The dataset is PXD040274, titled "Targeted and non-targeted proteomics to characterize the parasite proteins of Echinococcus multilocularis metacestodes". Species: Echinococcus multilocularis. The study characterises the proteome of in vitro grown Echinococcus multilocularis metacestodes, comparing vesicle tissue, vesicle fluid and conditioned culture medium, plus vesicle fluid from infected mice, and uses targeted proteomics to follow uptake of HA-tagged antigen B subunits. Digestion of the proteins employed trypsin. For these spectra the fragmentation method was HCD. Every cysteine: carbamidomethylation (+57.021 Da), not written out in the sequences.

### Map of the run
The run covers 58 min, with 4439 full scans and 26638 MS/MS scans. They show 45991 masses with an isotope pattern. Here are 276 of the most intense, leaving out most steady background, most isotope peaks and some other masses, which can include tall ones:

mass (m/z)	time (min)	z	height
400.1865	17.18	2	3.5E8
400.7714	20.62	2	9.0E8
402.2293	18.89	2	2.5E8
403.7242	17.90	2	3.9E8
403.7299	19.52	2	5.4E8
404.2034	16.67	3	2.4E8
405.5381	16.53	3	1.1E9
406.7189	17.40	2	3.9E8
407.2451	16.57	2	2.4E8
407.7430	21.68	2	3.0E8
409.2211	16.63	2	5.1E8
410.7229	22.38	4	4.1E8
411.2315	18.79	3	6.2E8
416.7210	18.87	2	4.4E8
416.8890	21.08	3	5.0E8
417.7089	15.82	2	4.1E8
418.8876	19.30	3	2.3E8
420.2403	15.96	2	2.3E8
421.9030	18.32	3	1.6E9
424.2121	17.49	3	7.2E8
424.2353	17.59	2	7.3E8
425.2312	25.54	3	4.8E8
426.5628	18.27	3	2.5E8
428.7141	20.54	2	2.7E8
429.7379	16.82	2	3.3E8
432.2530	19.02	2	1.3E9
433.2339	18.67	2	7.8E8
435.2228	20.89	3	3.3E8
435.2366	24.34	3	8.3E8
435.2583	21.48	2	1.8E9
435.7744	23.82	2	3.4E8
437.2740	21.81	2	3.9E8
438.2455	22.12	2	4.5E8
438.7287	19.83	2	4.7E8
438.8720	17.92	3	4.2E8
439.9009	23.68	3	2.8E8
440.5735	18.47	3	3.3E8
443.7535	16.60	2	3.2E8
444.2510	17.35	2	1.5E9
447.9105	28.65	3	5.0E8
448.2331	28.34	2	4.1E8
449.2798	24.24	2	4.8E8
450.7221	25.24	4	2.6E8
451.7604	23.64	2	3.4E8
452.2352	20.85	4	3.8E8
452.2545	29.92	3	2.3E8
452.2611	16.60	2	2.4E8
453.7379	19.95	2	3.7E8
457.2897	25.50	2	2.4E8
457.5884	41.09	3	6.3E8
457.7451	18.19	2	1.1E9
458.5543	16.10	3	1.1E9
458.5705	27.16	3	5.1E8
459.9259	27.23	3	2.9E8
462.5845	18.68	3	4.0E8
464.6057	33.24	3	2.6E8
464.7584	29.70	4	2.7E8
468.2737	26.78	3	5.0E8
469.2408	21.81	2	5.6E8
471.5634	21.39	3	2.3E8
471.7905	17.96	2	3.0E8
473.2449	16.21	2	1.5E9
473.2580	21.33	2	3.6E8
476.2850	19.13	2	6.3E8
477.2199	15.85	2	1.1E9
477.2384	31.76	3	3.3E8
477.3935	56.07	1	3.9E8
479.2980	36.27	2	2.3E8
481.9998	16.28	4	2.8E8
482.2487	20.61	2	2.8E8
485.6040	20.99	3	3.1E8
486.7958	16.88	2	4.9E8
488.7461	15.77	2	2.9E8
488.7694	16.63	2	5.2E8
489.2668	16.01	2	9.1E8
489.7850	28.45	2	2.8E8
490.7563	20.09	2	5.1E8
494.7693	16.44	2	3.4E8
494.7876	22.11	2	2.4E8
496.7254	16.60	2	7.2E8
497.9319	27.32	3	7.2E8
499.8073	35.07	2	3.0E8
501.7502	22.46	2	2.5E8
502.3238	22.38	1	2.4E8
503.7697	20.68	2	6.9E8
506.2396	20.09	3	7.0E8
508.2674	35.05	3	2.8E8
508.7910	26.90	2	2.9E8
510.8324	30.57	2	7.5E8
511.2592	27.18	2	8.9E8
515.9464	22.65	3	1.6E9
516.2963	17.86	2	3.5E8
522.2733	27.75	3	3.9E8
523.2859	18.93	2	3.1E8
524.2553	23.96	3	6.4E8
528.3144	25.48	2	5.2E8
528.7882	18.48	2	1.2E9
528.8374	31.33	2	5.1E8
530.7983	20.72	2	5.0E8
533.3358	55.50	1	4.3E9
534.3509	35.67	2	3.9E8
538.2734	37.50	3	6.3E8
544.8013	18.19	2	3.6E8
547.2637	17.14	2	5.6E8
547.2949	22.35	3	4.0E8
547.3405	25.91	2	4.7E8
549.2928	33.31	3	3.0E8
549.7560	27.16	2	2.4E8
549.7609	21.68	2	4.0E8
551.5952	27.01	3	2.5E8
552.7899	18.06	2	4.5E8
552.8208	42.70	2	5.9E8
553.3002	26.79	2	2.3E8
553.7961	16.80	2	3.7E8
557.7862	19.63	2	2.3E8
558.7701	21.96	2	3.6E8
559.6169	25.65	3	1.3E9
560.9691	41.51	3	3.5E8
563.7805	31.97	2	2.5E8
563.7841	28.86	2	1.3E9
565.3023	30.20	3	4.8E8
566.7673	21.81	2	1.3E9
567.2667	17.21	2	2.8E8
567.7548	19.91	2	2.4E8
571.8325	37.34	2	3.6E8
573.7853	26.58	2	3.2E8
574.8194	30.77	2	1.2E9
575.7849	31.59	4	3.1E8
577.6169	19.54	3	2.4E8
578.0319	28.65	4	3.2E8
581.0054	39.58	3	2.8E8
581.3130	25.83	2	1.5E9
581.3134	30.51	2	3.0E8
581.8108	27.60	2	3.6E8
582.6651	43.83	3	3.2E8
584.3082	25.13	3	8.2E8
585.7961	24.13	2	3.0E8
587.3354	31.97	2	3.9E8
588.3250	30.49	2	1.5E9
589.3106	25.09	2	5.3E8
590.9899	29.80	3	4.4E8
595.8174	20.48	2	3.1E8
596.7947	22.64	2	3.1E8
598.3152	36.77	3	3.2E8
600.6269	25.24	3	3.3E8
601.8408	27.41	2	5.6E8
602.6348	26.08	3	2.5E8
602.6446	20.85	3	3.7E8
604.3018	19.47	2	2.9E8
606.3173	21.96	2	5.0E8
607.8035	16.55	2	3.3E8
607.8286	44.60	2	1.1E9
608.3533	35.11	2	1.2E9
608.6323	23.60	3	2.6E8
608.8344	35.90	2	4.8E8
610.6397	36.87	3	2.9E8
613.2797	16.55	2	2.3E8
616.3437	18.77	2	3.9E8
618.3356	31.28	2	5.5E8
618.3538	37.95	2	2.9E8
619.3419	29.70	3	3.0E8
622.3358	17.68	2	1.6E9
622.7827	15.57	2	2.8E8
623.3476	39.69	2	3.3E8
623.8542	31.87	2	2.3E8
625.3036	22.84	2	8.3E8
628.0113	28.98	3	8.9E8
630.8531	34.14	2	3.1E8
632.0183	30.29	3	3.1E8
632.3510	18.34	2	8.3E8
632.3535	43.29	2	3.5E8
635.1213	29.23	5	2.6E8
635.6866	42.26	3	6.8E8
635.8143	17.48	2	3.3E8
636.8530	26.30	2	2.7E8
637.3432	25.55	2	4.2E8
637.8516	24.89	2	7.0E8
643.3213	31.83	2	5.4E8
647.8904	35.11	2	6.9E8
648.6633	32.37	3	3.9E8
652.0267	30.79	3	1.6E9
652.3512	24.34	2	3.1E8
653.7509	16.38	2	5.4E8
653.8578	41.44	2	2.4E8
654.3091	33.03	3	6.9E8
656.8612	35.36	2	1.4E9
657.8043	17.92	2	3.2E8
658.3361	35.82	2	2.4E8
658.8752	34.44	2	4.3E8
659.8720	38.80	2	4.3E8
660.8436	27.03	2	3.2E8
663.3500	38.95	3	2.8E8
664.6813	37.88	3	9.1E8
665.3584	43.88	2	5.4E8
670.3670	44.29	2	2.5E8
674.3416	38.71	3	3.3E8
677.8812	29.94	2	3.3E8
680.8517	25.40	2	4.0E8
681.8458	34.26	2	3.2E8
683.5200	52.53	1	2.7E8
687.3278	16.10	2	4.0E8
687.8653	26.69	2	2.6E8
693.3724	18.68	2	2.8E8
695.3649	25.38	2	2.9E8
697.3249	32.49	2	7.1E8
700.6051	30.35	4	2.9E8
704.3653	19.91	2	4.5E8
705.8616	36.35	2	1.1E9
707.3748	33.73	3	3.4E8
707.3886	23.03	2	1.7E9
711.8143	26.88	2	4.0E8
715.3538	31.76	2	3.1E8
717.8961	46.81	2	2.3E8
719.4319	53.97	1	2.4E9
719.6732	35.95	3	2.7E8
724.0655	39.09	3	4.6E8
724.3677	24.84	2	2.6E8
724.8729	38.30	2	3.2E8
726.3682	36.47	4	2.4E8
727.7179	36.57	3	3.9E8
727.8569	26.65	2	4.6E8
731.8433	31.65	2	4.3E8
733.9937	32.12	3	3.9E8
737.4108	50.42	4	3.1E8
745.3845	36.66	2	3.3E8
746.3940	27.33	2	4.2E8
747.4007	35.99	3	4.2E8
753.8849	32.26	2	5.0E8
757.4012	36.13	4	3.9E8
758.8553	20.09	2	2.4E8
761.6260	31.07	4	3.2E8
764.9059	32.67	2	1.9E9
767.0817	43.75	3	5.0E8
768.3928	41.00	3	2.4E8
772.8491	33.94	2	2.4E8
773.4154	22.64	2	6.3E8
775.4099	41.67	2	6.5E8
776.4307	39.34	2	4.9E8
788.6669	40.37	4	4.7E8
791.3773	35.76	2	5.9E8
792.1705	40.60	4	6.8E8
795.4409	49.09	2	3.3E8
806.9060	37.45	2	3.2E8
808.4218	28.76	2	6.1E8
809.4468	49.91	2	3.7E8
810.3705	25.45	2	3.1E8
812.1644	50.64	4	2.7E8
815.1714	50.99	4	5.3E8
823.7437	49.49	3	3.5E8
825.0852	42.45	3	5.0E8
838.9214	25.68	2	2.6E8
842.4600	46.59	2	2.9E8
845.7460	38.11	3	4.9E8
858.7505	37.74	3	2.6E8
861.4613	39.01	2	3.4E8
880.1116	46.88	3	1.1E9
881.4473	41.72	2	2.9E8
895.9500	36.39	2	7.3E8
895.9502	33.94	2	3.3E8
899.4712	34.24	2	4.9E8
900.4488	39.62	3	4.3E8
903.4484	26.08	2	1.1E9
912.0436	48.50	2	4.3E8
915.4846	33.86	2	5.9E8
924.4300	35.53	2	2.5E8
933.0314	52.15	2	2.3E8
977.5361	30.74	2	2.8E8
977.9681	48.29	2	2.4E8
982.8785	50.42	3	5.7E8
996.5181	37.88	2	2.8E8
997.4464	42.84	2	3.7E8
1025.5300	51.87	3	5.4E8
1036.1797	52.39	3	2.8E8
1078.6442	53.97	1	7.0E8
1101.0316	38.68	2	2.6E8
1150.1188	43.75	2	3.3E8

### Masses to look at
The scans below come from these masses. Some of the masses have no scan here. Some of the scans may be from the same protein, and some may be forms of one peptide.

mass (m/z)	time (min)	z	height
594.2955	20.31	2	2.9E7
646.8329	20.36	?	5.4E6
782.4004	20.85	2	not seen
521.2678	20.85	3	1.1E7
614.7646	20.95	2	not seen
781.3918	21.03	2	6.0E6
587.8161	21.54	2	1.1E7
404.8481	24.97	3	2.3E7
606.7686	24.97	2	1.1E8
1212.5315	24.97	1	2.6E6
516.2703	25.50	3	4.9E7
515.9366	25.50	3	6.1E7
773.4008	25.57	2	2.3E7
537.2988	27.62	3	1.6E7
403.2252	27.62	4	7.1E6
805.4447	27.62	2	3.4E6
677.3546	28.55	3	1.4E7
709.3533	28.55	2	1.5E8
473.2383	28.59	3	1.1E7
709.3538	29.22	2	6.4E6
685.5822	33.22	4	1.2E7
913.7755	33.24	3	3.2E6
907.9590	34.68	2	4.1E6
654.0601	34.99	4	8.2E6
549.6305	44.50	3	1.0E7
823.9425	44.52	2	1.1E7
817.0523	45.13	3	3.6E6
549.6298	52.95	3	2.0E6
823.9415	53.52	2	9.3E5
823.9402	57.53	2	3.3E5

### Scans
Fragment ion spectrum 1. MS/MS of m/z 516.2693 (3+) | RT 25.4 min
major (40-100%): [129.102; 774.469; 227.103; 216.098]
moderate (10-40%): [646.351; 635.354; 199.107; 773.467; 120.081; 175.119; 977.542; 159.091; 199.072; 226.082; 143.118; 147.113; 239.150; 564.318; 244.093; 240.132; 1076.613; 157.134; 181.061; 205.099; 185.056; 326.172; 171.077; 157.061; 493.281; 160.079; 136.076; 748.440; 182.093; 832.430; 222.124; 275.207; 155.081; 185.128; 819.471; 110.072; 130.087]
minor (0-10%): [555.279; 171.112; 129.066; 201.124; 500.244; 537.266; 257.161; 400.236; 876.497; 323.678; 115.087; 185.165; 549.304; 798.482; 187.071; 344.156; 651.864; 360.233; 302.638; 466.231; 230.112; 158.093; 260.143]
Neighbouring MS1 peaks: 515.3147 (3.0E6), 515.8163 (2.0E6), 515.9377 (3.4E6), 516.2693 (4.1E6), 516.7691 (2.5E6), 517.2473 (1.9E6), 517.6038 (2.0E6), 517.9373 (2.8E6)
Ranked matches:
* NEPEVGTAIAASMKK isolated at M+1 (99%)
Source protein: Aldo keto reductase family 1 member B4 (EmuJ_000156400, A0A087VZW9)
Peak labels: {"129.10": "y1-H2O", "130.09": "y1-NH3", "147.11": "y1", "216.10": "a2", "226.08": "b2-H2O", "230.11": "int GTA", "244.09": "b2", "275.21": "y2", "326.17": "int PEV", "493.28": "y4", "555.28": "int PEVGTA", "564.32": "y5", "635.35": "y6", "651.86": "y13^2+", "748.44": "y7", "819.47": "y8", "977.54": "y10", "1076.61": "y11"}

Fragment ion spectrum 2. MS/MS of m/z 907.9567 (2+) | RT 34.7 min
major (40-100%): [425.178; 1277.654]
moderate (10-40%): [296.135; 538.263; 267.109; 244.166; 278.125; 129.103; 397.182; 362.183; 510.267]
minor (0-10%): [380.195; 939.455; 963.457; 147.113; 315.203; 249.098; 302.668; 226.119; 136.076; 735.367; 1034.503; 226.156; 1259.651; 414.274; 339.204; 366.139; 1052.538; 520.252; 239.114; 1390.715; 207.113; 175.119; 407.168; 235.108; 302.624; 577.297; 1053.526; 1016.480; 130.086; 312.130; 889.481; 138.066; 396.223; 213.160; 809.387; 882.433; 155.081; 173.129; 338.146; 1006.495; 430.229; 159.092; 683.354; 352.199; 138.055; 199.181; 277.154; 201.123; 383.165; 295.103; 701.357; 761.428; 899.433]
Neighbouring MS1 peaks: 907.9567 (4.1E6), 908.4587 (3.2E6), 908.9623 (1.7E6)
Ranked matches:
* SAHEIPQLGFGTFDAPK (99%)
Source protein: Aldo keto reductase family 1 member B4 (EmuJ_000156400, A0A087VZW9)
Peak labels: {"129.10": "y1-H2O", "130.09": "y1-NH3", "147.11": "y1", "226.12": "int PQ", "226.16": "y2-H2O", "239.11": "int HE-CO", "244.17": "y2", "249.10": "int HE-H2O", "267.11": "int HE", "278.13": "b3-H2O", "296.14": "b3", "315.20": "y3", "338.15": "int AHE", "339.20": "int IPQ", "362.18": "int HEI-H2O", "380.20": "int HEI", "396.22": "int PQLG", "397.18": "a4", "407.17": "b4-H2O", "425.18": "b4", "430.23": "y4", "510.27": "a5", "520.25": "b5-H2O", "538.26": "b5", "577.30": "y5", "735.37": "y7", "882.43": "y8", "939.46": "y9", "1052.54": "y10", "1259.65": "y12-H2O", "1277.65": "y12"}

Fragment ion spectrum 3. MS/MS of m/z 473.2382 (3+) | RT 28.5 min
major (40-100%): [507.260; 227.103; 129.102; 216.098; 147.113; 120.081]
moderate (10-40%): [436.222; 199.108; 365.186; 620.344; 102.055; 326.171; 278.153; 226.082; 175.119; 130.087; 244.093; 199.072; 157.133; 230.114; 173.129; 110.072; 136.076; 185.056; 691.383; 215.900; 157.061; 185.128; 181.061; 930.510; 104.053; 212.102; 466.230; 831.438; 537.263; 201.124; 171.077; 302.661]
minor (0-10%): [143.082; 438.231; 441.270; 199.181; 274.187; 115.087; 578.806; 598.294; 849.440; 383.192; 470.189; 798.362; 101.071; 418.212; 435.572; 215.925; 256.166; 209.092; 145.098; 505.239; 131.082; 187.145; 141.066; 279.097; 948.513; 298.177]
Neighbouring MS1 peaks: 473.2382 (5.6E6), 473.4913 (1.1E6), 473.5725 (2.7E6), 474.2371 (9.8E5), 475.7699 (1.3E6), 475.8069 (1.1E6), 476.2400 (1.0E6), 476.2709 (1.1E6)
Ranked matches:
* NEPEVGTAIAASMK (99%)
Source protein: Aldo keto reductase family 1 member B4 (EmuJ_000156400, A0A087VZW9)
Peak labels: {"102.06": "imm. E", "104.05": "imm. M", "115.09": "int AA-CO", "129.10": "y1-H2O", "130.09": "y1-NH3", "143.08": "int AA", "147.11": "y1", "157.13": "int AI-CO", "185.13": "int AI", "199.11": "int EP-CO", "209.09": "int EP-H2O", "212.10": "int GTA-H2O", "216.10": "a2", "226.08": "b2-H2O", "227.10": "int EP", "230.11": "int GTA", "244.09": "b2", "256.17": "int AIA", "278.15": "y2", "326.17": "int PEV", "365.19": "y3", "383.19": "int PEVG", "418.21": "y4-H2O", "436.22": "y4", "470.19": "b4", "507.26": "y5", "578.81": "y12-H2O^2+", "620.34": "y6", "691.38": "y7", "798.36": "b8", "831.44": "y9-H2O", "930.51": "y10-H2O", "948.51": "y10"}

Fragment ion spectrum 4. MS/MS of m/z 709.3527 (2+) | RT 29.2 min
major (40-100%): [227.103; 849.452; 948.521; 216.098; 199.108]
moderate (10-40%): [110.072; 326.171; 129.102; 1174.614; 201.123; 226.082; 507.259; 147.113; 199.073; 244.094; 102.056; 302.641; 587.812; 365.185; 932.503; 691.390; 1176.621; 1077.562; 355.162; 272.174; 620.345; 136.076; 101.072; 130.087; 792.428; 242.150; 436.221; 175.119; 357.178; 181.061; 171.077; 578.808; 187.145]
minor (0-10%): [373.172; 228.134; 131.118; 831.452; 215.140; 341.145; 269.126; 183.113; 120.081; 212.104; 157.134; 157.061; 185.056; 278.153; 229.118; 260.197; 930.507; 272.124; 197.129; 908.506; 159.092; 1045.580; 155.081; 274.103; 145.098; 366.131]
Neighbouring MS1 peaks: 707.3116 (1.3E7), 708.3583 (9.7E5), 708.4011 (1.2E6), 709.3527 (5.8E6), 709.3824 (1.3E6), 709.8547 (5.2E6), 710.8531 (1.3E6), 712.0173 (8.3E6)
The same neutral mass as scan 3, in a different charge state. Recurring here: that scan's b2, y1, y2, y3, y4, y5, y6 and y10.
Ranked matches:
* NEPEVGTAIAASMK (99%)
Source protein: Aldo keto reductase family 1 member B4 (EmuJ_000156400, A0A087VZW9)
Peak labels: {"102.06": "imm. E", "129.10": "y1-H2O", "130.09": "y1-NH3", "147.11": "y1", "199.11": "int EP-CO", "201.12": "int EV-CO", "216.10": "a2", "226.08": "b2-H2O", "227.10": "int EP", "229.12": "int EV", "244.09": "b2", "278.15": "y2", "326.17": "int PEV", "341.15": "b3", "365.19": "y3", "436.22": "y4", "507.26": "y5", "578.81": "y12-H2O^2+", "587.81": "y12^2+", "620.35": "y6", "792.43": "y8", "849.45": "y9", "930.51": "y10-H2O", "948.52": "y10", "1077.56": "y11", "1174.61": "y12"}
Likely interfering peptide: GDVTITNDGATILK, charge 2, m/z 709.38; its peaks: y2 260.20, b3 272.12, b4 373.17, y8 831.45, y9 932.50

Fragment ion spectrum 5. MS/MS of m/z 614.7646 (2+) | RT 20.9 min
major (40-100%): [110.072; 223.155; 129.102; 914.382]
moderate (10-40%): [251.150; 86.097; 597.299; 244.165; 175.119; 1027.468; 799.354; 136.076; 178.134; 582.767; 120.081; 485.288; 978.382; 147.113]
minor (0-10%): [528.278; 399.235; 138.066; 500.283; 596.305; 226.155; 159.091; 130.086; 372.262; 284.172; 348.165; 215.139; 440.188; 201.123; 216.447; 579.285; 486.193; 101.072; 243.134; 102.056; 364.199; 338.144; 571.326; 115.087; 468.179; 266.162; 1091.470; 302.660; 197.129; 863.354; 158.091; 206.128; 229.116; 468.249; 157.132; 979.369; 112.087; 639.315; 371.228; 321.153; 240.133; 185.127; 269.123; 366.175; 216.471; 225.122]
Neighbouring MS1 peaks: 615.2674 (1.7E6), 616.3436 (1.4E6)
Ranked matches:
* HIDCAM(ox)FYR (99%)
Source protein: Aldo keto reductase family 1 member B4 (EmuJ_000156400, A0A087VZW9)
Peak labels: {"86.10": "imm. L/I", "110.07": "imm. H", "112.09": "imm. R-NH3", "120.08": "imm. F", "136.08": "imm. Y", "158.09": "y1-NH3", "175.12": "y1", "201.12": "int ID-CO", "223.16": "a2", "229.12": "int ID", "251.15": "b2", "321.15": "y2-NH3", "348.17": "b3-H2O", "366.18": "b3", "582.77": "precursor-CH4SO^2+", "799.35": "y6-CH4SO", "863.35": "y6", "914.38": "y7-CH4SO", "978.38": "y7", "1027.47": "y8-CH4SO", "1091.47": "y8"}

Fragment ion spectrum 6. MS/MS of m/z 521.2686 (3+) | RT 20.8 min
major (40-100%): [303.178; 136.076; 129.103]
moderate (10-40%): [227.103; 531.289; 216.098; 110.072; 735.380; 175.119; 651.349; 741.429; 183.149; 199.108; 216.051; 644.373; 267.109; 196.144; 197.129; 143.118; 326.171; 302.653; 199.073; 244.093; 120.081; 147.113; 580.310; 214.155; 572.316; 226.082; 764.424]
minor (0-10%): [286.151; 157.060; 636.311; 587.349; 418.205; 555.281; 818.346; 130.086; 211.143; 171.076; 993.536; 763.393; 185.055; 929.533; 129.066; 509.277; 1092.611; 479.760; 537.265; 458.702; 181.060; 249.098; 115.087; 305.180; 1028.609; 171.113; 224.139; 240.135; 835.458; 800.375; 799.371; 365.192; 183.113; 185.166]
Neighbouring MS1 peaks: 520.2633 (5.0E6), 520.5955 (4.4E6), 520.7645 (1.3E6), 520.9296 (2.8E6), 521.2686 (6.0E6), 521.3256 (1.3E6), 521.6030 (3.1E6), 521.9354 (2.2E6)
Relative to scan 3, this peptide measures about 144.09 Da heavier. Shared peaks include scan 3's b2 and y1. Shifted by that mass: scan 3's y3 to 509.28 (y4 here), y4 to 580.31 (y5 here), y5 to 651.35 (y6 here), y6 to 764.42 (y7 here), y10 to 1092.61 (y11 here).
Ranked matches:
* NEPEVGTAIAASM(ox)KK (99%)
Source protein: Aldo keto reductase family 1 member B4 (EmuJ_000156400, A0A087VZW9)
Peak labels: {"129.10": "y1-H2O", "130.09": "y1-NH3", "147.11": "y1", "216.10": "a2", "226.08": "b2-H2O", "244.09": "b2", "509.28": "y4", "580.31": "y5", "587.35": "y6-CH4SO", "651.35": "y6", "764.42": "y7", "929.53": "y10-CH4SO", "993.54": "y10", "1028.61": "y11-CH4SO", "1092.61": "y11"}

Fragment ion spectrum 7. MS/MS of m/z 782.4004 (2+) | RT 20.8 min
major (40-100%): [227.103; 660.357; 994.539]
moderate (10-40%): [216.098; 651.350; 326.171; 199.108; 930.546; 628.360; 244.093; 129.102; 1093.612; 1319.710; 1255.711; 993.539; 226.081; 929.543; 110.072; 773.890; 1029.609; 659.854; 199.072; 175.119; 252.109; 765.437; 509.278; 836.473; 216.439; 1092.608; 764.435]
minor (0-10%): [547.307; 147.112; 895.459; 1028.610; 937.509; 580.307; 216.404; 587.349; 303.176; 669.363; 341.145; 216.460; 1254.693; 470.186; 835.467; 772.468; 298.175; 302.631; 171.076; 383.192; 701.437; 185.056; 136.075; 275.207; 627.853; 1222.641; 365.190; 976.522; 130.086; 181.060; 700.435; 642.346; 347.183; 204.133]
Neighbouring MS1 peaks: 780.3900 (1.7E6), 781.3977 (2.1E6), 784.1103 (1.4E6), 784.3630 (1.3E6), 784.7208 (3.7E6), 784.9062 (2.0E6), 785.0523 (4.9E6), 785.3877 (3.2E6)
Ranked matches:
* NEPEVGTAIAASM(ox)KK isolated at M+2 (99%)
Source protein: Aldo keto reductase family 1 member B4 (EmuJ_000156400, A0A087VZW9)
Peak labels: {"129.10": "y1-H2O", "130.09": "y1-NH3", "147.11": "y1", "216.10": "a2", "226.08": "b2-H2O", "244.09": "b2", "275.21": "y2", "326.17": "int PEV", "341.15": "b3", "383.19": "int PEVG", "470.19": "b4", "509.28": "y4", "580.31": "y5", "587.35": "y6-CH4SO", "627.85": "y13-CH4SO^2+", "628.36": "y13-CH4SO^2+ iso1", "651.35": "y6", "659.85": "y13^2+", "660.36": "y13^2+ iso1", "700.44": "y7-CH4SO", "701.44": "y7-CH4SO iso1", "764.44": "y7", "765.44": "y7 iso1", "835.47": "y8", "836.47": "y8 iso1", "929.54": "y10-CH4SO", "930.55": "y10-CH4SO iso1", "976.52": "y10-NH3", "993.54": "y10", "994.54": "y10 iso1", "1028.61": "y11-CH4SO", "1029.61": "y11-CH4SO iso1", "1092.61": "y11", "1093.61": "y11 iso1"}

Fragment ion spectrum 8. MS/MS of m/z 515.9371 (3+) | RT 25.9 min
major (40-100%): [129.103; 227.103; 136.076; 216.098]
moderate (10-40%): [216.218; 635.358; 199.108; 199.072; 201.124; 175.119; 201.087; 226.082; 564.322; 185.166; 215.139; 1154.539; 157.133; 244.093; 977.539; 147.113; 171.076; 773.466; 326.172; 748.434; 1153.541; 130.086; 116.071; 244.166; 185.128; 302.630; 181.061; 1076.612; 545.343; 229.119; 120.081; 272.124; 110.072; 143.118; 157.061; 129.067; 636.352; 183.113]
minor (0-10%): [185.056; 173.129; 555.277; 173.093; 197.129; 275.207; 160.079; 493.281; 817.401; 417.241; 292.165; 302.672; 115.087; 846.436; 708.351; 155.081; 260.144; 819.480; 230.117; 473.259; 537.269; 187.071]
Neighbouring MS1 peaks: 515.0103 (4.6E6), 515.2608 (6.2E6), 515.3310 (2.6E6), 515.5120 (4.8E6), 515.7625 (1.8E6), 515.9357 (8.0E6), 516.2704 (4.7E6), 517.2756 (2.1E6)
Relative to scan 6, this peptide measures about 15.99 Da lighter. Shared peaks include that scan's b2 and y1. Moved by the same mass: that scan's y4 to 493.28, y5 to 564.32, y6 to 635.36, y7 to 748.43, y10 to 977.54.
Ranked matches:
* NEPEVGTAIAASMKK (99%)
Source protein: Aldo keto reductase family 1 member B4 (EmuJ_000156400, A0A087VZW9)
Peak labels: {"129.10": "y1-H2O", "130.09": "y1-NH3", "147.11": "y1", "216.10": "a2", "226.08": "b2-H2O", "244.09": "b2", "275.21": "y2", "326.17": "int PEV", "493.28": "y4", "555.28": "int PEVGTA", "564.32": "y5", "635.36": "y6", "748.43": "y7", "819.48": "y8", "977.54": "y10", "1076.61": "y11"}

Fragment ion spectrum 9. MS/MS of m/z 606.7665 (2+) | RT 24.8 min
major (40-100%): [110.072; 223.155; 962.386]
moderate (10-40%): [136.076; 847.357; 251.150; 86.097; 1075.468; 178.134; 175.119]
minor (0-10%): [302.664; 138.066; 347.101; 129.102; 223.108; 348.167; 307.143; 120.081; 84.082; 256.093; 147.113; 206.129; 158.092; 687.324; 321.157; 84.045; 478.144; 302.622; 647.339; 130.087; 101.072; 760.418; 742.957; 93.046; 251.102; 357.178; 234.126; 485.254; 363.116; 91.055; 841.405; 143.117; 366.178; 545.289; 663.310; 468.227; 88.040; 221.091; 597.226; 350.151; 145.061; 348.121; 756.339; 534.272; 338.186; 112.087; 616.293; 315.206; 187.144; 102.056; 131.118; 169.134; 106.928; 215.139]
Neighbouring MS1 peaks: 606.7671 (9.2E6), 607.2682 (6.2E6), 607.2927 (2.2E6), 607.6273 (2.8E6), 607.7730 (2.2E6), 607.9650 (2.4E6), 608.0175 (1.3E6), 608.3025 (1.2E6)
Relative to scan 5, this peptide measures about 16.00 Da lighter. Shared peaks include scan 5's b2, b3 and y1. Shifted by that mass: scan 5's y6 to 847.36, y7 to 962.39, y8 to 1075.47.
Ranked matches:
* HIDCAMFYR (99%)
Source protein: Aldo keto reductase family 1 member B4 (EmuJ_000156400, A0A087VZW9)
Peak labels: {"86.10": "imm. L/I", "88.04": "imm. D", "110.07": "imm. H", "112.09": "imm. R-NH3", "120.08": "imm. F", "136.08": "imm. Y", "158.09": "y1-NH3", "175.12": "y1", "223.16": "a2", "251.15": "b2", "321.16": "y2-NH3", "338.19": "y2", "347.10": "int DCA", "348.17": "b3-H2O", "350.15": "int AMF", "363.12": "int CAM", "366.18": "b3", "468.23": "y3-NH3", "478.14": "int DCAM", "485.25": "y3", "616.29": "y4", "687.32": "y5", "847.36": "y6", "962.39": "y7", "1075.47": "y8"}

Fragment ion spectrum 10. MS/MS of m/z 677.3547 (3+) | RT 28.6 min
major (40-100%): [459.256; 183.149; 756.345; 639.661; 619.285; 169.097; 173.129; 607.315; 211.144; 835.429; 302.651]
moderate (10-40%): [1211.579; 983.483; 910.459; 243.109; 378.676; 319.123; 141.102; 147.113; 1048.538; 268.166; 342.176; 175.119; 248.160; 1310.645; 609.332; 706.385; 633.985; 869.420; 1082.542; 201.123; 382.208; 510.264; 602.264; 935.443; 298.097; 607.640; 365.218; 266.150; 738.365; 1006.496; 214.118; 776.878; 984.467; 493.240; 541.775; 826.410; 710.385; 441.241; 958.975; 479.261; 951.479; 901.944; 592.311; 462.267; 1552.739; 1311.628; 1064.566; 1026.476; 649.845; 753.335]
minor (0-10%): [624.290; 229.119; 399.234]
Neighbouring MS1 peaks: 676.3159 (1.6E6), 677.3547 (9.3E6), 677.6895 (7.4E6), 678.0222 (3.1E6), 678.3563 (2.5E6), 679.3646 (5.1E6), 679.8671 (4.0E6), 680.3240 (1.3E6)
Ranked matches:
* IPPAVNQVEVNIHCPNTK (99%)
Source protein: a variant or close relative of Aldo keto reductase family 1 member B4 (EmuJ_000156400, A0A087VZW9)
Peak labels: {"141.10": "int PA-CO", "147.11": "y1", "169.10": "int PA", "183.15": "a2", "201.12": "int VE-CO", "211.14": "b2", "214.12": "int VN", "229.12": "int VE", "243.11": "int NQ", "248.16": "y2", "266.15": "int PPA", "268.17": "int PAV", "298.10": "int HC", "342.18": "int VNQ", "365.22": "int PPAV", "378.68": "y6^2+", "382.21": "int PAVN", "441.24": "y4-H2O", "459.26": "y4", "479.26": "int PPAVN", "510.26": "int PAVNQ", "541.78": "y9^2+", "602.26": "y5-NH3", "607.32": "int PPAVNQ", "609.33": "int PAVNQV", "619.29": "y5", "639.66": "y17^3+", "706.39": "b13^2+", "756.35": "y6", "776.88": "y13^2+", "826.41": "y14^2+", "869.42": "y7", "901.94": "y16-NH3^2+", "910.46": "y16^2+", "958.98": "y17^2+", "983.48": "y8", "1082.54": "y9", "1211.58": "y10", "1310.65": "y11", "1552.74": "y13"}

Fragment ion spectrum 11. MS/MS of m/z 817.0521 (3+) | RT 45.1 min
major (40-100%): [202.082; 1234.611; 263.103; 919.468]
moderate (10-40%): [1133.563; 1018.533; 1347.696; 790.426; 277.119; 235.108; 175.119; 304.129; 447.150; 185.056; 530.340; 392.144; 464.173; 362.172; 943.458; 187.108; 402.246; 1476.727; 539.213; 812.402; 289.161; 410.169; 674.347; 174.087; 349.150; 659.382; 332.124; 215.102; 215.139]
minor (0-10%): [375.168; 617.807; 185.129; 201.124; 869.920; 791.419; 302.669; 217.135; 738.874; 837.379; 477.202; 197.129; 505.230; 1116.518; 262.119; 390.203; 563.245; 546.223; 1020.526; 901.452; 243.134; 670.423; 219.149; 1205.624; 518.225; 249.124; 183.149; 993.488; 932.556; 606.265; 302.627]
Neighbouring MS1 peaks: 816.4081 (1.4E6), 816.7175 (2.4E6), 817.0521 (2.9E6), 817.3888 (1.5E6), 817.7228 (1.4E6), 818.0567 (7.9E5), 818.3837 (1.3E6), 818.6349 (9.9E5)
Ranked matches:
* SNFDVFDFELTDVEMEKLNR isolated at M+1 (99%)
Source protein: a variant or close relative of Aldo keto reductase family 1 member B4 (EmuJ_000156400, A0A087VZW9)
Peak labels: {"174.09": "a2", "175.12": "y1", "185.06": "b2-NH3", "187.11": "int DV-CO", "197.13": "int LT-H2O", "202.08": "b2", "215.10": "int DV", "215.14": "int LT", "235.11": "int FD-CO", "243.13": "int EL", "249.12": "int FE-CO", "262.12": "int NF", "263.10": "int FD", "277.12": "int FE", "289.16": "y2", "332.12": "b3-NH3", "349.15": "b3", "362.17": "int FDV", "390.20": "int FEL", "392.14": "int DFE", "402.25": "y3", "410.17": "int FDF", "447.15": "b4-NH3", "464.17": "b4", "505.23": "int DFEL", "518.23": "int EMEK", "530.34": "y4", "539.21": "int FDFE", "546.22": "b5-NH3", "563.25": "b5", "617.81": "y10^2+", "659.38": "y5", "674.35": "y11^2+", "738.87": "y12^2+", "790.43": "y6", "812.40": "y13^2+", "869.92": "y14^2+", "901.45": "y7-H2O", "919.47": "y7", "943.46": "y15^2+", "1018.53": "y8", "1133.56": "y9", "1234.61": "y10", "1347.70": "y11", "1476.73": "y12"}

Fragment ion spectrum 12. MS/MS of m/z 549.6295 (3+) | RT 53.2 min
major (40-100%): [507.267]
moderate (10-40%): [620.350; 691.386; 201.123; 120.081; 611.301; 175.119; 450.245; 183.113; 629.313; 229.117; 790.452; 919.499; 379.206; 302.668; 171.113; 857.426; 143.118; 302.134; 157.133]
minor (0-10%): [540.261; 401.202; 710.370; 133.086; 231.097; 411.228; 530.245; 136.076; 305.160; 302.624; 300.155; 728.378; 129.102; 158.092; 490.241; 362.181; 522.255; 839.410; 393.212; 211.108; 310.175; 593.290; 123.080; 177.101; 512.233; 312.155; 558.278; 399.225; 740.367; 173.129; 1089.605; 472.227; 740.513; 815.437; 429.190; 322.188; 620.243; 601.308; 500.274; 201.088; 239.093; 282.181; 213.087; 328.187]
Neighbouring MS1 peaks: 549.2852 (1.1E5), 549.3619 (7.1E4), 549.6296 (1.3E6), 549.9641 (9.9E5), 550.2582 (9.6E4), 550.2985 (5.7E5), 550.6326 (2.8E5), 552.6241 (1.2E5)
Ranked matches:
* EVVTEAVEVAIGAGFR (99%)
Source protein: Aldo keto reductase family 1 member B4 (EmuJ_000156400, A0A087VZW9)
Peak labels: {"120.08": "imm. F", "143.12": "int AV-CO", "158.09": "y1-NH3", "171.11": "int AV", "175.12": "y1", "201.09": "int EA", "201.12": "a2", "211.11": "b2-H2O", "213.09": "int TE-H2O", "229.12": "b2", "231.10": "int TE", "300.16": "int EAV", "302.13": "int TEA", "305.16": "y2-NH3", "310.18": "b3-H2O", "322.19": "y2", "328.19": "b3", "362.18": "y3-NH3", "379.21": "y3", "399.23": "int AVEV", "401.20": "int VTEA", "411.23": "b4-H2O", "450.25": "y4", "490.24": "y5-NH3", "507.27": "y5", "540.26": "b5-H2O", "558.28": "b5", "601.31": "y12-NH3^2+", "611.30": "b6-H2O", "620.35": "y6", "629.31": "b6", "691.39": "y7", "710.37": "b7-H2O", "728.38": "b7", "790.45": "y8", "839.41": "b8-H2O", "857.43": "b8", "919.50": "y9", "1089.61": "y11"}

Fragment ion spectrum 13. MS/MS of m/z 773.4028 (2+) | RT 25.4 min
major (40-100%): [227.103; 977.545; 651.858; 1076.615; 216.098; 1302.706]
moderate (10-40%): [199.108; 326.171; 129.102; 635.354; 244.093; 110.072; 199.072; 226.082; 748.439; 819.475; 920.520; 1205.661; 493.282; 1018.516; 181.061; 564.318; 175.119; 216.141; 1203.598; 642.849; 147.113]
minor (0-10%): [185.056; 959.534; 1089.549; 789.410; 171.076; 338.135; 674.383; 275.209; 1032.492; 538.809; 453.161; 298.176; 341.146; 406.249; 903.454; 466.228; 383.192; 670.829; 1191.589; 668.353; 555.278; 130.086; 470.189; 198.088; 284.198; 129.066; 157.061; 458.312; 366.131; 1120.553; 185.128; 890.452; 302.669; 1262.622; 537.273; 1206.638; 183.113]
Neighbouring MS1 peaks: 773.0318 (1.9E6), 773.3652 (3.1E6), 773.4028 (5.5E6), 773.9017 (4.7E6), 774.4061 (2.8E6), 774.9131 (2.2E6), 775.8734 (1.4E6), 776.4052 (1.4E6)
The same neutral mass as scan 8, at another charge and at about the same time. Shared peaks include that scan's y2, y4, y5, y6, y7, y8, y10 and y11.
Ranked matches:
* NEPEVGTAIAASMKK (99%)
Source protein: Aldo keto reductase family 1 member B4 (EmuJ_000156400, A0A087VZW9)
Peak labels: {"129.10": "y1-H2O", "130.09": "y1-NH3", "147.11": "y1", "185.13": "int AI", "199.11": "int EP-CO", "216.10": "a2", "226.08": "b2-H2O", "227.10": "int EP", "244.09": "b2", "275.21": "y2", "326.17": "int PEV", "341.15": "b3", "383.19": "int PEVG", "406.25": "y3", "453.16": "b4-NH3", "470.19": "b4", "493.28": "y4", "538.81": "y11^2+", "555.28": "int PEVGTA", "564.32": "y5", "635.35": "y6", "642.85": "y13-H2O^2+", "651.86": "y13^2+", "748.44": "y7", "819.48": "y8", "920.52": "y9", "959.53": "y10-H2O", "977.55": "y10", "1076.62": "y11", "1205.66": "y12", "1302.71": "y13"}

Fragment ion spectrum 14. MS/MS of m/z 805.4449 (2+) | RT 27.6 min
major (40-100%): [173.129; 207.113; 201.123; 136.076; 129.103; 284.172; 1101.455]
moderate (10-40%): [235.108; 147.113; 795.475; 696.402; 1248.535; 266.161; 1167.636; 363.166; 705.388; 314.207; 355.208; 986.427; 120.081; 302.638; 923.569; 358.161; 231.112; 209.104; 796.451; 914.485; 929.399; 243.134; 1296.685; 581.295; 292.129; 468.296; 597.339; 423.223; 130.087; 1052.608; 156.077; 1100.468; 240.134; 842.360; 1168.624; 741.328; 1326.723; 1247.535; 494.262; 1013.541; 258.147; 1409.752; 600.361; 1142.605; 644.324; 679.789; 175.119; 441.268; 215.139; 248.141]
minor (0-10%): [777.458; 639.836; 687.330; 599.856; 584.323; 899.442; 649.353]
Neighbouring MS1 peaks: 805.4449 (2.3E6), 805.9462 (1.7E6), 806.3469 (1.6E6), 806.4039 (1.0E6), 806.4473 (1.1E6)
Ranked matches:
* SLLEDEKVVEIAHK (99%)
Source protein: a variant or close relative of Aldo keto reductase family 1 member B4 (EmuJ_000156400, A0A087VZW9)
Peak labels: {"129.10": "y1-H2O", "130.09": "y1-NH3", "147.11": "y1", "173.13": "a2", "201.12": "b2", "209.10": "int AH", "215.14": "int LE-CO", "240.13": "int EK-H2O", "243.13": "int LE", "258.15": "int EK", "266.16": "y2-H2O", "284.17": "y2", "314.21": "b3", "355.21": "y3", "358.16": "int LED", "441.27": "int VVEI", "468.30": "y4", "584.32": "y10^2+", "597.34": "y5", "639.84": "y11-H2O^2+", "687.33": "b6", "696.40": "y6", "705.39": "y12^2+", "777.46": "y7-H2O", "795.48": "y7", "796.45": "precursor-H2O^2+", "914.49": "b8", "923.57": "y8", "1013.54": "b9", "1052.61": "y9", "1142.61": "b10", "1167.64": "y10", "1296.69": "y11", "1326.72": "b12", "1409.75": "y12"}

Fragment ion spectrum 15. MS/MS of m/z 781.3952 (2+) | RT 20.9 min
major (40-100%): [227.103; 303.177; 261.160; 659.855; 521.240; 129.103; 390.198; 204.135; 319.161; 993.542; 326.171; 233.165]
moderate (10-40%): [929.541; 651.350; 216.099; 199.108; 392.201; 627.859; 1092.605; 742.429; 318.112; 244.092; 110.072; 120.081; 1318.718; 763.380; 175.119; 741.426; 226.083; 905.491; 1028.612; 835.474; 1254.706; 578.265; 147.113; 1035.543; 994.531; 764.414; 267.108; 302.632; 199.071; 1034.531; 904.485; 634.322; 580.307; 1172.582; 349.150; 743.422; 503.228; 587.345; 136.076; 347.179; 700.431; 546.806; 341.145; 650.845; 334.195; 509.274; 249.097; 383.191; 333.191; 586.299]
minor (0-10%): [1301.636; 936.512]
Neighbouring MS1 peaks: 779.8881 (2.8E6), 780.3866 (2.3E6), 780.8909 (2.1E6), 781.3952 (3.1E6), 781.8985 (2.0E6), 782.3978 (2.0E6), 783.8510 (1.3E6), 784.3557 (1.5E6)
Same neutral mass as scan 6, at another charge and at about the same time. The peaks in common include scan 6's b2, y1, y4, y5, y6, y10 and y11.
Ranked matches:
* NEPEVGTAIAASM(ox)KK (99%)
Source protein: Aldo keto reductase family 1 member B4 (EmuJ_000156400, A0A087VZW9)
Peak labels: {"129.10": "y1-H2O", "147.11": "y1", "216.10": "a2", "226.08": "b2-H2O", "244.09": "b2", "326.17": "int PEV", "341.15": "b3", "383.19": "int PEVG", "509.27": "y4", "546.81": "y11^2+", "580.31": "y5", "627.86": "y13-CH4SO^2+", "634.32": "y6-NH3", "650.85": "y13-H2O^2+", "651.35": "y6", "659.86": "y13^2+", "700.43": "y7-CH4SO", "835.47": "y8", "929.54": "y10-CH4SO", "936.51": "y9", "993.54": "y10", "1028.61": "y11-CH4SO", "1092.61": "y11", "1254.71": "y13-CH4SO", "1318.72": "y13"}

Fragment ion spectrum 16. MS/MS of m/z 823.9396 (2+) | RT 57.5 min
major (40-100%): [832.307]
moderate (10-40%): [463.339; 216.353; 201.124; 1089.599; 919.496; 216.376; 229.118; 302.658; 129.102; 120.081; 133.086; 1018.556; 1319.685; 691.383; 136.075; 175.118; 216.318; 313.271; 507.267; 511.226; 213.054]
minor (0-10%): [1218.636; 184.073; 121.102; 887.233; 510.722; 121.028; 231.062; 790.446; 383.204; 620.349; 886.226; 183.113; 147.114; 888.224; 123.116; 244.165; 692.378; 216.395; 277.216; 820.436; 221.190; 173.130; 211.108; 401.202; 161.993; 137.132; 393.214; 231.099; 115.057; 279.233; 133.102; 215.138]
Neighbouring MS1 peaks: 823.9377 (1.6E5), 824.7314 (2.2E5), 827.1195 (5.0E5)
Same neutral mass as scan 12, in a different charge state, but 4 min later. The peaks in common include scan 12's b2, y1, y5, y6, y7, y8, y9 and y11.
Ranked matches:
* EVVTEAVEVAIGAGFR (99%)
Source protein: Aldo keto reductase family 1 member B4 (EmuJ_000156400, A0A087VZW9)
Peak labels: {"120.08": "imm. F", "175.12": "y1", "201.12": "a2", "211.11": "b2-H2O", "229.12": "b2", "401.20": "int VTEA", "507.27": "y5", "620.35": "y6", "691.38": "y7", "790.45": "y8", "919.50": "y9", "1018.56": "y10", "1089.60": "y11", "1218.64": "y12", "1319.69": "y13"}

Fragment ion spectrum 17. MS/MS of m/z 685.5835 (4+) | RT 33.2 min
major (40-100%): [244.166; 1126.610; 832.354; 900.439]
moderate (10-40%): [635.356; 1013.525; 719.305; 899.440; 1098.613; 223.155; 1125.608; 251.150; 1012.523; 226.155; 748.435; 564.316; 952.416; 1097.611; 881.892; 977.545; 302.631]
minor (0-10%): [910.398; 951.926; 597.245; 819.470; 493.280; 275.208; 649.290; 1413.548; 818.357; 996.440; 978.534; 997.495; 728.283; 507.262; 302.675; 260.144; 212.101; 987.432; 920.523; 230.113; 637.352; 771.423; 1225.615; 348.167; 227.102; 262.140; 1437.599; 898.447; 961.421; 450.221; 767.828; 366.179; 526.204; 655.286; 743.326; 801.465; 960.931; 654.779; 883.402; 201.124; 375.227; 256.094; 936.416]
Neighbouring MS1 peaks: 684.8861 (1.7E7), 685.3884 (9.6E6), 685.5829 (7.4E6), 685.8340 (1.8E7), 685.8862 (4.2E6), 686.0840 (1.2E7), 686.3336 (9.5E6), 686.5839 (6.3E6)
Relative to scan 13, this peptide measures about 1193.51 Da heavier. Recurring here: that scan's y2, y4, y5, y6, y7, y8, y9 and y10. Shifted by that mass: that scan's b2 to 1437.60 (b11 here).
Ranked matches:
* HIDCAMFYRNEPEVGTAIAASMKK (99%)
Source protein: Aldo keto reductase family 1 member B4 (EmuJ_000156400, A0A087VZW9)
Peak labels: {"212.10": "int GTA-H2O", "223.16": "a2", "227.10": "int EP", "230.11": "int GTA", "251.15": "b2", "260.14": "int MK", "275.21": "y2", "348.17": "b3-H2O", "366.18": "b3", "493.28": "y4", "526.20": "b4", "564.32": "y5", "597.25": "b5", "635.36": "y6", "654.78": "b10^2+", "655.29": "b10^2+ iso1", "719.31": "b11^2+", "728.28": "b6", "748.44": "y7", "767.83": "b12^2+", "801.47": "y8-H2O", "819.47": "y8", "832.35": "b13^2+", "881.89": "b14^2+", "910.40": "b15^2+", "920.52": "y9", "951.93": "b16-H2O^2+", "952.42": "b16-NH3^2+", "960.93": "b16^2+", "977.55": "y10", "987.43": "b17-H2O^2+", "996.44": "b17^2+", "997.50": "y18-H2O^2+", "1437.60": "b11"}

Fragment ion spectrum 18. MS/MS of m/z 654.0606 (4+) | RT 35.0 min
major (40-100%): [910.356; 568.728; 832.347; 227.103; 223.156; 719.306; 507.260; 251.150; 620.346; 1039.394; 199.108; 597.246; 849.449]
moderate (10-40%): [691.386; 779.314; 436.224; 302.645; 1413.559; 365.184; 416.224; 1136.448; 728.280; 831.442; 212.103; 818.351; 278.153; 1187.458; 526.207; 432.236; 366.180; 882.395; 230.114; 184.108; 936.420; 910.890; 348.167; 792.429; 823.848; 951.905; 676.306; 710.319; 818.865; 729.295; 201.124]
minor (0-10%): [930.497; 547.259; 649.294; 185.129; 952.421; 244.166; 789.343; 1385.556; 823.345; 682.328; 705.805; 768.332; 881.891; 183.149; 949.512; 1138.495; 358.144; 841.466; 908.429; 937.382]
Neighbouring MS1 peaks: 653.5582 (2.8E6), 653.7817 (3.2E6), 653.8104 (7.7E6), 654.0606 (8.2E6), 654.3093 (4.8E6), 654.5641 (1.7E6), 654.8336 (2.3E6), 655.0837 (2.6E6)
Ranked matches:
* HIDCAMFYRNEPEVGTAIAASMK isolated at M+2 (99%)
Source protein: Aldo keto reductase family 1 member B4 (EmuJ_000156400, A0A087VZW9)
Peak labels: {"185.13": "int AI", "199.11": "int EP-CO", "212.10": "int GTA-H2O", "223.16": "a2", "227.10": "int EP", "230.11": "int GTA", "251.15": "b2", "278.15": "y2", "348.17": "b3-H2O", "365.18": "y3", "366.18": "b3", "416.22": "y9-H2O^2+", "436.22": "y4", "507.26": "y5", "526.21": "b4", "597.25": "b5", "620.35": "y6", "649.29": "precursor-NH3^4+", "691.39": "y7", "719.31": "b11^2+", "728.28": "b6", "792.43": "y8", "823.35": "b13-H2O^2+", "823.85": "b13-NH3^2+", "831.44": "y9-H2O", "832.35": "b13^2+", "849.45": "y9", "881.89": "b14^2+", "882.40": "b14^2+ iso1", "930.50": "y10-H2O", "951.91": "b16-H2O^2+", "952.42": "b16-NH3^2+"}

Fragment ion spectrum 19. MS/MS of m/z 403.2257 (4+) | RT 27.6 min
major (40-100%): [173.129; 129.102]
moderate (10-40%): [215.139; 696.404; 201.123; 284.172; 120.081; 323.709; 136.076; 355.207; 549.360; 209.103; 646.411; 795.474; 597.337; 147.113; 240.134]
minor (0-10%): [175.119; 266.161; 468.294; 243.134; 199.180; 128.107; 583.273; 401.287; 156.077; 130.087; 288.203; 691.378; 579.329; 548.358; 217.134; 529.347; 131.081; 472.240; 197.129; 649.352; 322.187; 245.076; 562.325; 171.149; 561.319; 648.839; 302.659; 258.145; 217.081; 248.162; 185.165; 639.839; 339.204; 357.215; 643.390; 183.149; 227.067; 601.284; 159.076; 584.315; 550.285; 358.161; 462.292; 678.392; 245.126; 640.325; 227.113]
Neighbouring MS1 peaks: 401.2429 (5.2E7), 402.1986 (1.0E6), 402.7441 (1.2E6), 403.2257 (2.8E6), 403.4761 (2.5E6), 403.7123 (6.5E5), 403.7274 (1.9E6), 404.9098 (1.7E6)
Same neutral mass as scan 14, at another charge and at about the same time. Recurring here: that scan's y1, y2, y3, y4, y5, y6, y7 and y10^2+.
Ranked matches:
* SLLEDEKVVEIAHK (99%)
Source protein: a variant or close relative of Aldo keto reductase family 1 member B4 (EmuJ_000156400, A0A087VZW9)
Peak labels: {"129.10": "y1-H2O", "130.09": "y1-NH3", "147.11": "y1", "173.13": "a2", "201.12": "b2", "209.10": "int AH", "215.14": "int LE-CO", "217.08": "int ED-CO", "227.07": "int ED-H2O", "240.13": "int EK-H2O", "243.13": "int LE", "245.08": "int ED", "258.15": "int EK", "266.16": "y2-H2O", "284.17": "y2", "322.19": "int IAH", "339.20": "int EKV-H2O", "355.21": "y3", "357.22": "int EKV", "358.16": "int LED", "462.29": "y8^2+", "468.29": "y4", "472.24": "int DEKV", "579.33": "y5-H2O", "584.32": "y10^2+", "597.34": "y5", "639.84": "y11-H2O^2+", "640.33": "y11-NH3^2+", "648.84": "y11^2+", "678.39": "y6-H2O", "696.40": "y6", "795.47": "y7"}

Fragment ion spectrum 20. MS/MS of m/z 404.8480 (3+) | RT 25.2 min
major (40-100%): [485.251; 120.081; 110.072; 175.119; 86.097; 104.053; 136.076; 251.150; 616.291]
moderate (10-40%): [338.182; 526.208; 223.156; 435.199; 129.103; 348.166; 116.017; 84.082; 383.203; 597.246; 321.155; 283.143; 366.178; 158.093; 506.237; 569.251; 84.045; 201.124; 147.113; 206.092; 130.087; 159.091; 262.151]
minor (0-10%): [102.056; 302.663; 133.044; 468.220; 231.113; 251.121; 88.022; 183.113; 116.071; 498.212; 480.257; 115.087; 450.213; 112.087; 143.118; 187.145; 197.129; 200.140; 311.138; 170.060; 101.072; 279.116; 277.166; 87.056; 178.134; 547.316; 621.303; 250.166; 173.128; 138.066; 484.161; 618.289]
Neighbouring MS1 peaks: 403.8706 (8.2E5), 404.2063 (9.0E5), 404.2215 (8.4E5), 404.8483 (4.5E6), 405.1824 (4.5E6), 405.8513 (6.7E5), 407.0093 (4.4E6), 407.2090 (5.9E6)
The same neutral mass as scan 9, at another charge and at about the same time. Shared peaks include that scan's b2, b3, y1, y2, y3 and y4.
Ranked matches:
* HIDCAMFYR (99%)
Source protein: Aldo keto reductase family 1 member B4 (EmuJ_000156400, A0A087VZW9)
Peak labels: {"86.10": "imm. L/I", "104.05": "imm. M", "110.07": "imm. H", "112.09": "imm. R-NH3", "120.08": "imm. F", "133.04": "imm. C(cam)", "136.08": "imm. Y", "158.09": "y1-NH3", "175.12": "y1", "223.16": "a2", "251.12": "int MF-CO", "251.15": "b2", "279.12": "int MF", "283.14": "int FY-CO", "311.14": "int FY", "321.16": "y2-NH3", "338.18": "y2", "348.17": "b3-H2O", "366.18": "b3", "468.22": "y3-NH3", "485.25": "y3", "498.21": "a4", "526.21": "b4", "569.25": "a5", "597.25": "b5", "616.29": "y4"}

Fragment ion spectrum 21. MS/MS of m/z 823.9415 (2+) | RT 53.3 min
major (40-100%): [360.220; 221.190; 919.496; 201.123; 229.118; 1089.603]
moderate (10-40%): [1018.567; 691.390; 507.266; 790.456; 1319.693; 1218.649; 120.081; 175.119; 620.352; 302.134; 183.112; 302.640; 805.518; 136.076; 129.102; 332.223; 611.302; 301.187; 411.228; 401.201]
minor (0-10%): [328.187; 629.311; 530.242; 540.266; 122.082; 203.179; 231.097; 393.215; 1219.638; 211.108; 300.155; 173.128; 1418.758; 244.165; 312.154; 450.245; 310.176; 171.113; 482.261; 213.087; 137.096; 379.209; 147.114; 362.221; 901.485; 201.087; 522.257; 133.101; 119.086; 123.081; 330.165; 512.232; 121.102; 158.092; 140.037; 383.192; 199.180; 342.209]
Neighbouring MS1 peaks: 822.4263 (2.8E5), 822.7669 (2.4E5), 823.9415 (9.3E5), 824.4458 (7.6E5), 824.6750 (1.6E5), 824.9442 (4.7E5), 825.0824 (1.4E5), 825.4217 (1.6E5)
The same neutral mass as scan 12, in a different charge state and at about the same time. The peaks in common include that scan's y3, y4, y5, y6, y7, y8, y9 and y11.
Ranked matches:
* EVVTEAVEVAIGAGFR (99%)
Source protein: Aldo keto reductase family 1 member B4 (EmuJ_000156400, A0A087VZW9)
Peak labels: {"120.08": "imm. F", "158.09": "y1-NH3", "171.11": "int AV", "175.12": "y1", "201.09": "int EA", "201.12": "a2", "211.11": "b2-H2O", "213.09": "int TE-H2O", "229.12": "b2", "231.10": "int TE", "300.16": "int EAV", "302.13": "int TEA", "310.18": "b3-H2O", "312.15": "int VTE-H2O", "328.19": "b3", "330.17": "int VTE", "379.21": "y3", "401.20": "int VTEA", "450.25": "y4", "507.27": "y5", "540.27": "b5-H2O", "611.30": "b6-H2O", "620.35": "y6", "629.31": "b6", "691.39": "y7", "790.46": "y8", "901.49": "y9-H2O", "919.50": "y9", "1018.57": "y10", "1089.60": "y11", "1218.65": "y12", "1319.69": "y13", "1418.76": "y14"}

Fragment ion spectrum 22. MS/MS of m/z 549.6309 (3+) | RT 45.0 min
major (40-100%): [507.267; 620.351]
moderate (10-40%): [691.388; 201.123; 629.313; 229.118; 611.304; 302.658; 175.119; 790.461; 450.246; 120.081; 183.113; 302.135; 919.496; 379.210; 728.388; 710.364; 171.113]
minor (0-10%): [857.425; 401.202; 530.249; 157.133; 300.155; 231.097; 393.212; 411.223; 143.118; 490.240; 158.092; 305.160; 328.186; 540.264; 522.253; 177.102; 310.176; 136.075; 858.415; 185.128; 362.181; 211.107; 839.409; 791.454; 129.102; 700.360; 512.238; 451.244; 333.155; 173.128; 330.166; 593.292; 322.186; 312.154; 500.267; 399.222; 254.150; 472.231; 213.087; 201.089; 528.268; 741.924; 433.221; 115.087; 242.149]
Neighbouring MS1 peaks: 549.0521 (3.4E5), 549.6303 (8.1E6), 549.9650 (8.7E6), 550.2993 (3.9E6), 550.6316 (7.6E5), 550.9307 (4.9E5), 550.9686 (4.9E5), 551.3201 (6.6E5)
The same neutral mass as scan 21, at another charge, but 8 min earlier. The peaks in common include scan 21's y1, y3, y4, y5, y6, y7, y8 and y9.
Ranked matches:
* EVVTEAVEVAIGAGFR (99%)
Source protein: Aldo keto reductase family 1 member B4 (EmuJ_000156400, A0A087VZW9)
Peak labels: {"120.08": "imm. F", "143.12": "int AV-CO", "157.13": "int AI-CO", "158.09": "y1-NH3", "171.11": "int AV", "175.12": "y1", "185.13": "int AI", "201.09": "int EA", "201.12": "a2", "211.11": "b2-H2O", "213.09": "int TE-H2O", "229.12": "b2", "231.10": "int TE", "242.15": "int AIG", "300.16": "int EAV", "302.14": "int TEA", "305.16": "y2-NH3", "310.18": "b3-H2O", "312.15": "int VTE-H2O", "322.19": "y2", "328.19": "b3", "330.17": "int VTE", "333.16": "int GAGF", "362.18": "y3-NH3", "379.21": "y3", "399.22": "int AVEV", "401.20": "int VTEA", "411.22": "b4-H2O", "433.22": "y4-NH3", "450.25": "y4", "451.24": "y9-H2O^2+", "490.24": "y5-NH3", "507.27": "y5", "540.26": "b5-H2O", "611.30": "b6-H2O", "620.35": "y6", "629.31": "b6", "691.39": "y7", "710.36": "b7-H2O", "728.39": "b7", "790.46": "y8", "839.41": "b8-H2O", "857.43": "b8", "919.50": "y9"}

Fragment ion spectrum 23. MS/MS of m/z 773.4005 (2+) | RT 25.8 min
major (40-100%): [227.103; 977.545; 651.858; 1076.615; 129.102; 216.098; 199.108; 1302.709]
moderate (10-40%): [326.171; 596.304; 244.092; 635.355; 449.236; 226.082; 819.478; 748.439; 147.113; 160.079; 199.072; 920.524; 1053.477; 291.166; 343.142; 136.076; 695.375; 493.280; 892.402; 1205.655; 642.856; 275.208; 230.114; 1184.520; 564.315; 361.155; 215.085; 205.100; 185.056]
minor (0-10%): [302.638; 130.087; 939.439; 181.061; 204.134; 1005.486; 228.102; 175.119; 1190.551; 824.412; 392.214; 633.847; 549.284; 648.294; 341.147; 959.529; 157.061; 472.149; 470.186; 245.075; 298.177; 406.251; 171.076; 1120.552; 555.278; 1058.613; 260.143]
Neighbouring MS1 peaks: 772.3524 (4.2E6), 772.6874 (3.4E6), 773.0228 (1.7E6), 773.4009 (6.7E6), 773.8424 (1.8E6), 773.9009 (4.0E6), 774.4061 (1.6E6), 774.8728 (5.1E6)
The same neutral mass as scan 8, in a different charge state and at about the same time. Recurring here: scan 8's y2, y4, y5, y6, y7, y8, y10 and y11.
Ranked matches:
* NEPEVGTAIAASMKK (99%)
Source protein: Aldo keto reductase family 1 member B4 (EmuJ_000156400, A0A087VZW9)
Peak labels: {"129.10": "y1-H2O", "130.09": "y1-NH3", "147.11": "y1", "199.11": "int EP-CO", "216.10": "a2", "226.08": "b2-H2O", "227.10": "int EP", "230.11": "int GTA", "244.09": "b2", "260.14": "int MK", "275.21": "y2", "326.17": "int PEV", "341.15": "b3", "361.16": "int AASM", "406.25": "y3", "470.19": "b4", "493.28": "y4", "555.28": "int PEVGTA", "564.32": "y5", "635.36": "y6", "642.86": "y13-H2O^2+", "651.86": "y13^2+", "748.44": "y7", "819.48": "y8", "920.52": "y9", "959.53": "y10-H2O", "977.55": "y10", "1076.62": "y11", "1205.66": "y12", "1302.71": "y13"}

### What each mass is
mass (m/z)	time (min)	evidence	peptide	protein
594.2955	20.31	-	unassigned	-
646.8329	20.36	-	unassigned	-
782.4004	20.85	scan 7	NEPEVGTAIAASM(ox)KK isolated at M+2	Aldo keto reductase family 1 member B4 (A0A087VZW9)
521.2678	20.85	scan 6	NEPEVGTAIAASM(ox)KK	Aldo keto reductase family 1 member B4 (A0A087VZW9)
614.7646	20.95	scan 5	HIDCAM(ox)FYR	Aldo keto reductase family 1 member B4 (A0A087VZW9)
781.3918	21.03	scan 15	NEPEVGTAIAASM(ox)KK	Aldo keto reductase family 1 member B4 (A0A087VZW9)
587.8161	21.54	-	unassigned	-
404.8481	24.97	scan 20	HIDCAMFYR	Aldo keto reductase family 1 member B4 (A0A087VZW9)
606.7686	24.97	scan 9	HIDCAMFYR	Aldo keto reductase family 1 member B4 (A0A087VZW9)
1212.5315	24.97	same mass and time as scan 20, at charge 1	HIDCAMFYR	Aldo keto reductase family 1 member B4 (A0A087VZW9)
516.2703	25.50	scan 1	NEPEVGTAIAASMKK isolated at M+1	Aldo keto reductase family 1 member B4 (A0A087VZW9)
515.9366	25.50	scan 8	NEPEVGTAIAASMKK	Aldo keto reductase family 1 member B4 (A0A087VZW9)
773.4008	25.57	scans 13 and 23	NEPEVGTAIAASMKK	Aldo keto reductase family 1 member B4 (A0A087VZW9)
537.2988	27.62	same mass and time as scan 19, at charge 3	SLLEDEKVVEIAHK	a variant or close relative of Aldo keto reductase family 1 member B4 (A0A087VZW9)
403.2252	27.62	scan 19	SLLEDEKVVEIAHK	a variant or close relative of Aldo keto reductase family 1 member B4 (A0A087VZW9)
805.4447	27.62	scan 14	SLLEDEKVVEIAHK	a variant or close relative of Aldo keto reductase family 1 member B4 (A0A087VZW9)
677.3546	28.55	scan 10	IPPAVNQVEVNIHCPNTK	a variant or close relative of Aldo keto reductase family 1 member B4 (A0A087VZW9)
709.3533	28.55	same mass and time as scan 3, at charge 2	NEPEVGTAIAASMK	Aldo keto reductase family 1 member B4 (A0A087VZW9)
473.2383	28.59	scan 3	NEPEVGTAIAASMK	Aldo keto reductase family 1 member B4 (A0A087VZW9)
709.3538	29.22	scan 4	NEPEVGTAIAASMK	Aldo keto reductase family 1 member B4 (A0A087VZW9)
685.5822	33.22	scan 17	HIDCAMFYRNEPEVGTAIAASMKK	Aldo keto reductase family 1 member B4 (A0A087VZW9)
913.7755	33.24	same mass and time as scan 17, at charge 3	HIDCAMFYRNEPEVGTAIAASMKK	Aldo keto reductase family 1 member B4 (A0A087VZW9)
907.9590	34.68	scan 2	SAHEIPQLGFGTFDAPK	Aldo keto reductase family 1 member B4 (A0A087VZW9)
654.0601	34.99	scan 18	HIDCAMFYRNEPEVGTAIAASMK isolated at M+2	Aldo keto reductase family 1 member B4 (A0A087VZW9)
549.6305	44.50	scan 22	EVVTEAVEVAIGAGFR	Aldo keto reductase family 1 member B4 (A0A087VZW9)
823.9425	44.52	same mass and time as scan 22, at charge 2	EVVTEAVEVAIGAGFR	Aldo keto reductase family 1 member B4 (A0A087VZW9)
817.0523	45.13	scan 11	SNFDVFDFELTDVEMEKLNR isolated at M+1	a variant or close relative of Aldo keto reductase family 1 member B4 (A0A087VZW9)
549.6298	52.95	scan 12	EVVTEAVEVAIGAGFR	Aldo keto reductase family 1 member B4 (A0A087VZW9)
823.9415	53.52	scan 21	EVVTEAVEVAIGAGFR	Aldo keto reductase family 1 member B4 (A0A087VZW9)
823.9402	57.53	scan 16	EVVTEAVEVAIGAGFR	Aldo keto reductase family 1 member B4 (A0A087VZW9)

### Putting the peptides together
- Scans 1, 2, 3, 4, 5, 6, 7, 8, 9, 10, 11, 12, 13, 14, 15, 16, 17, 18, 19, 20, 21, 22 and 23: 10 peptides of Aldo keto reductase family 1 member B4 (EmuJ_000156400, A0A087VZW9) or of its close relatives.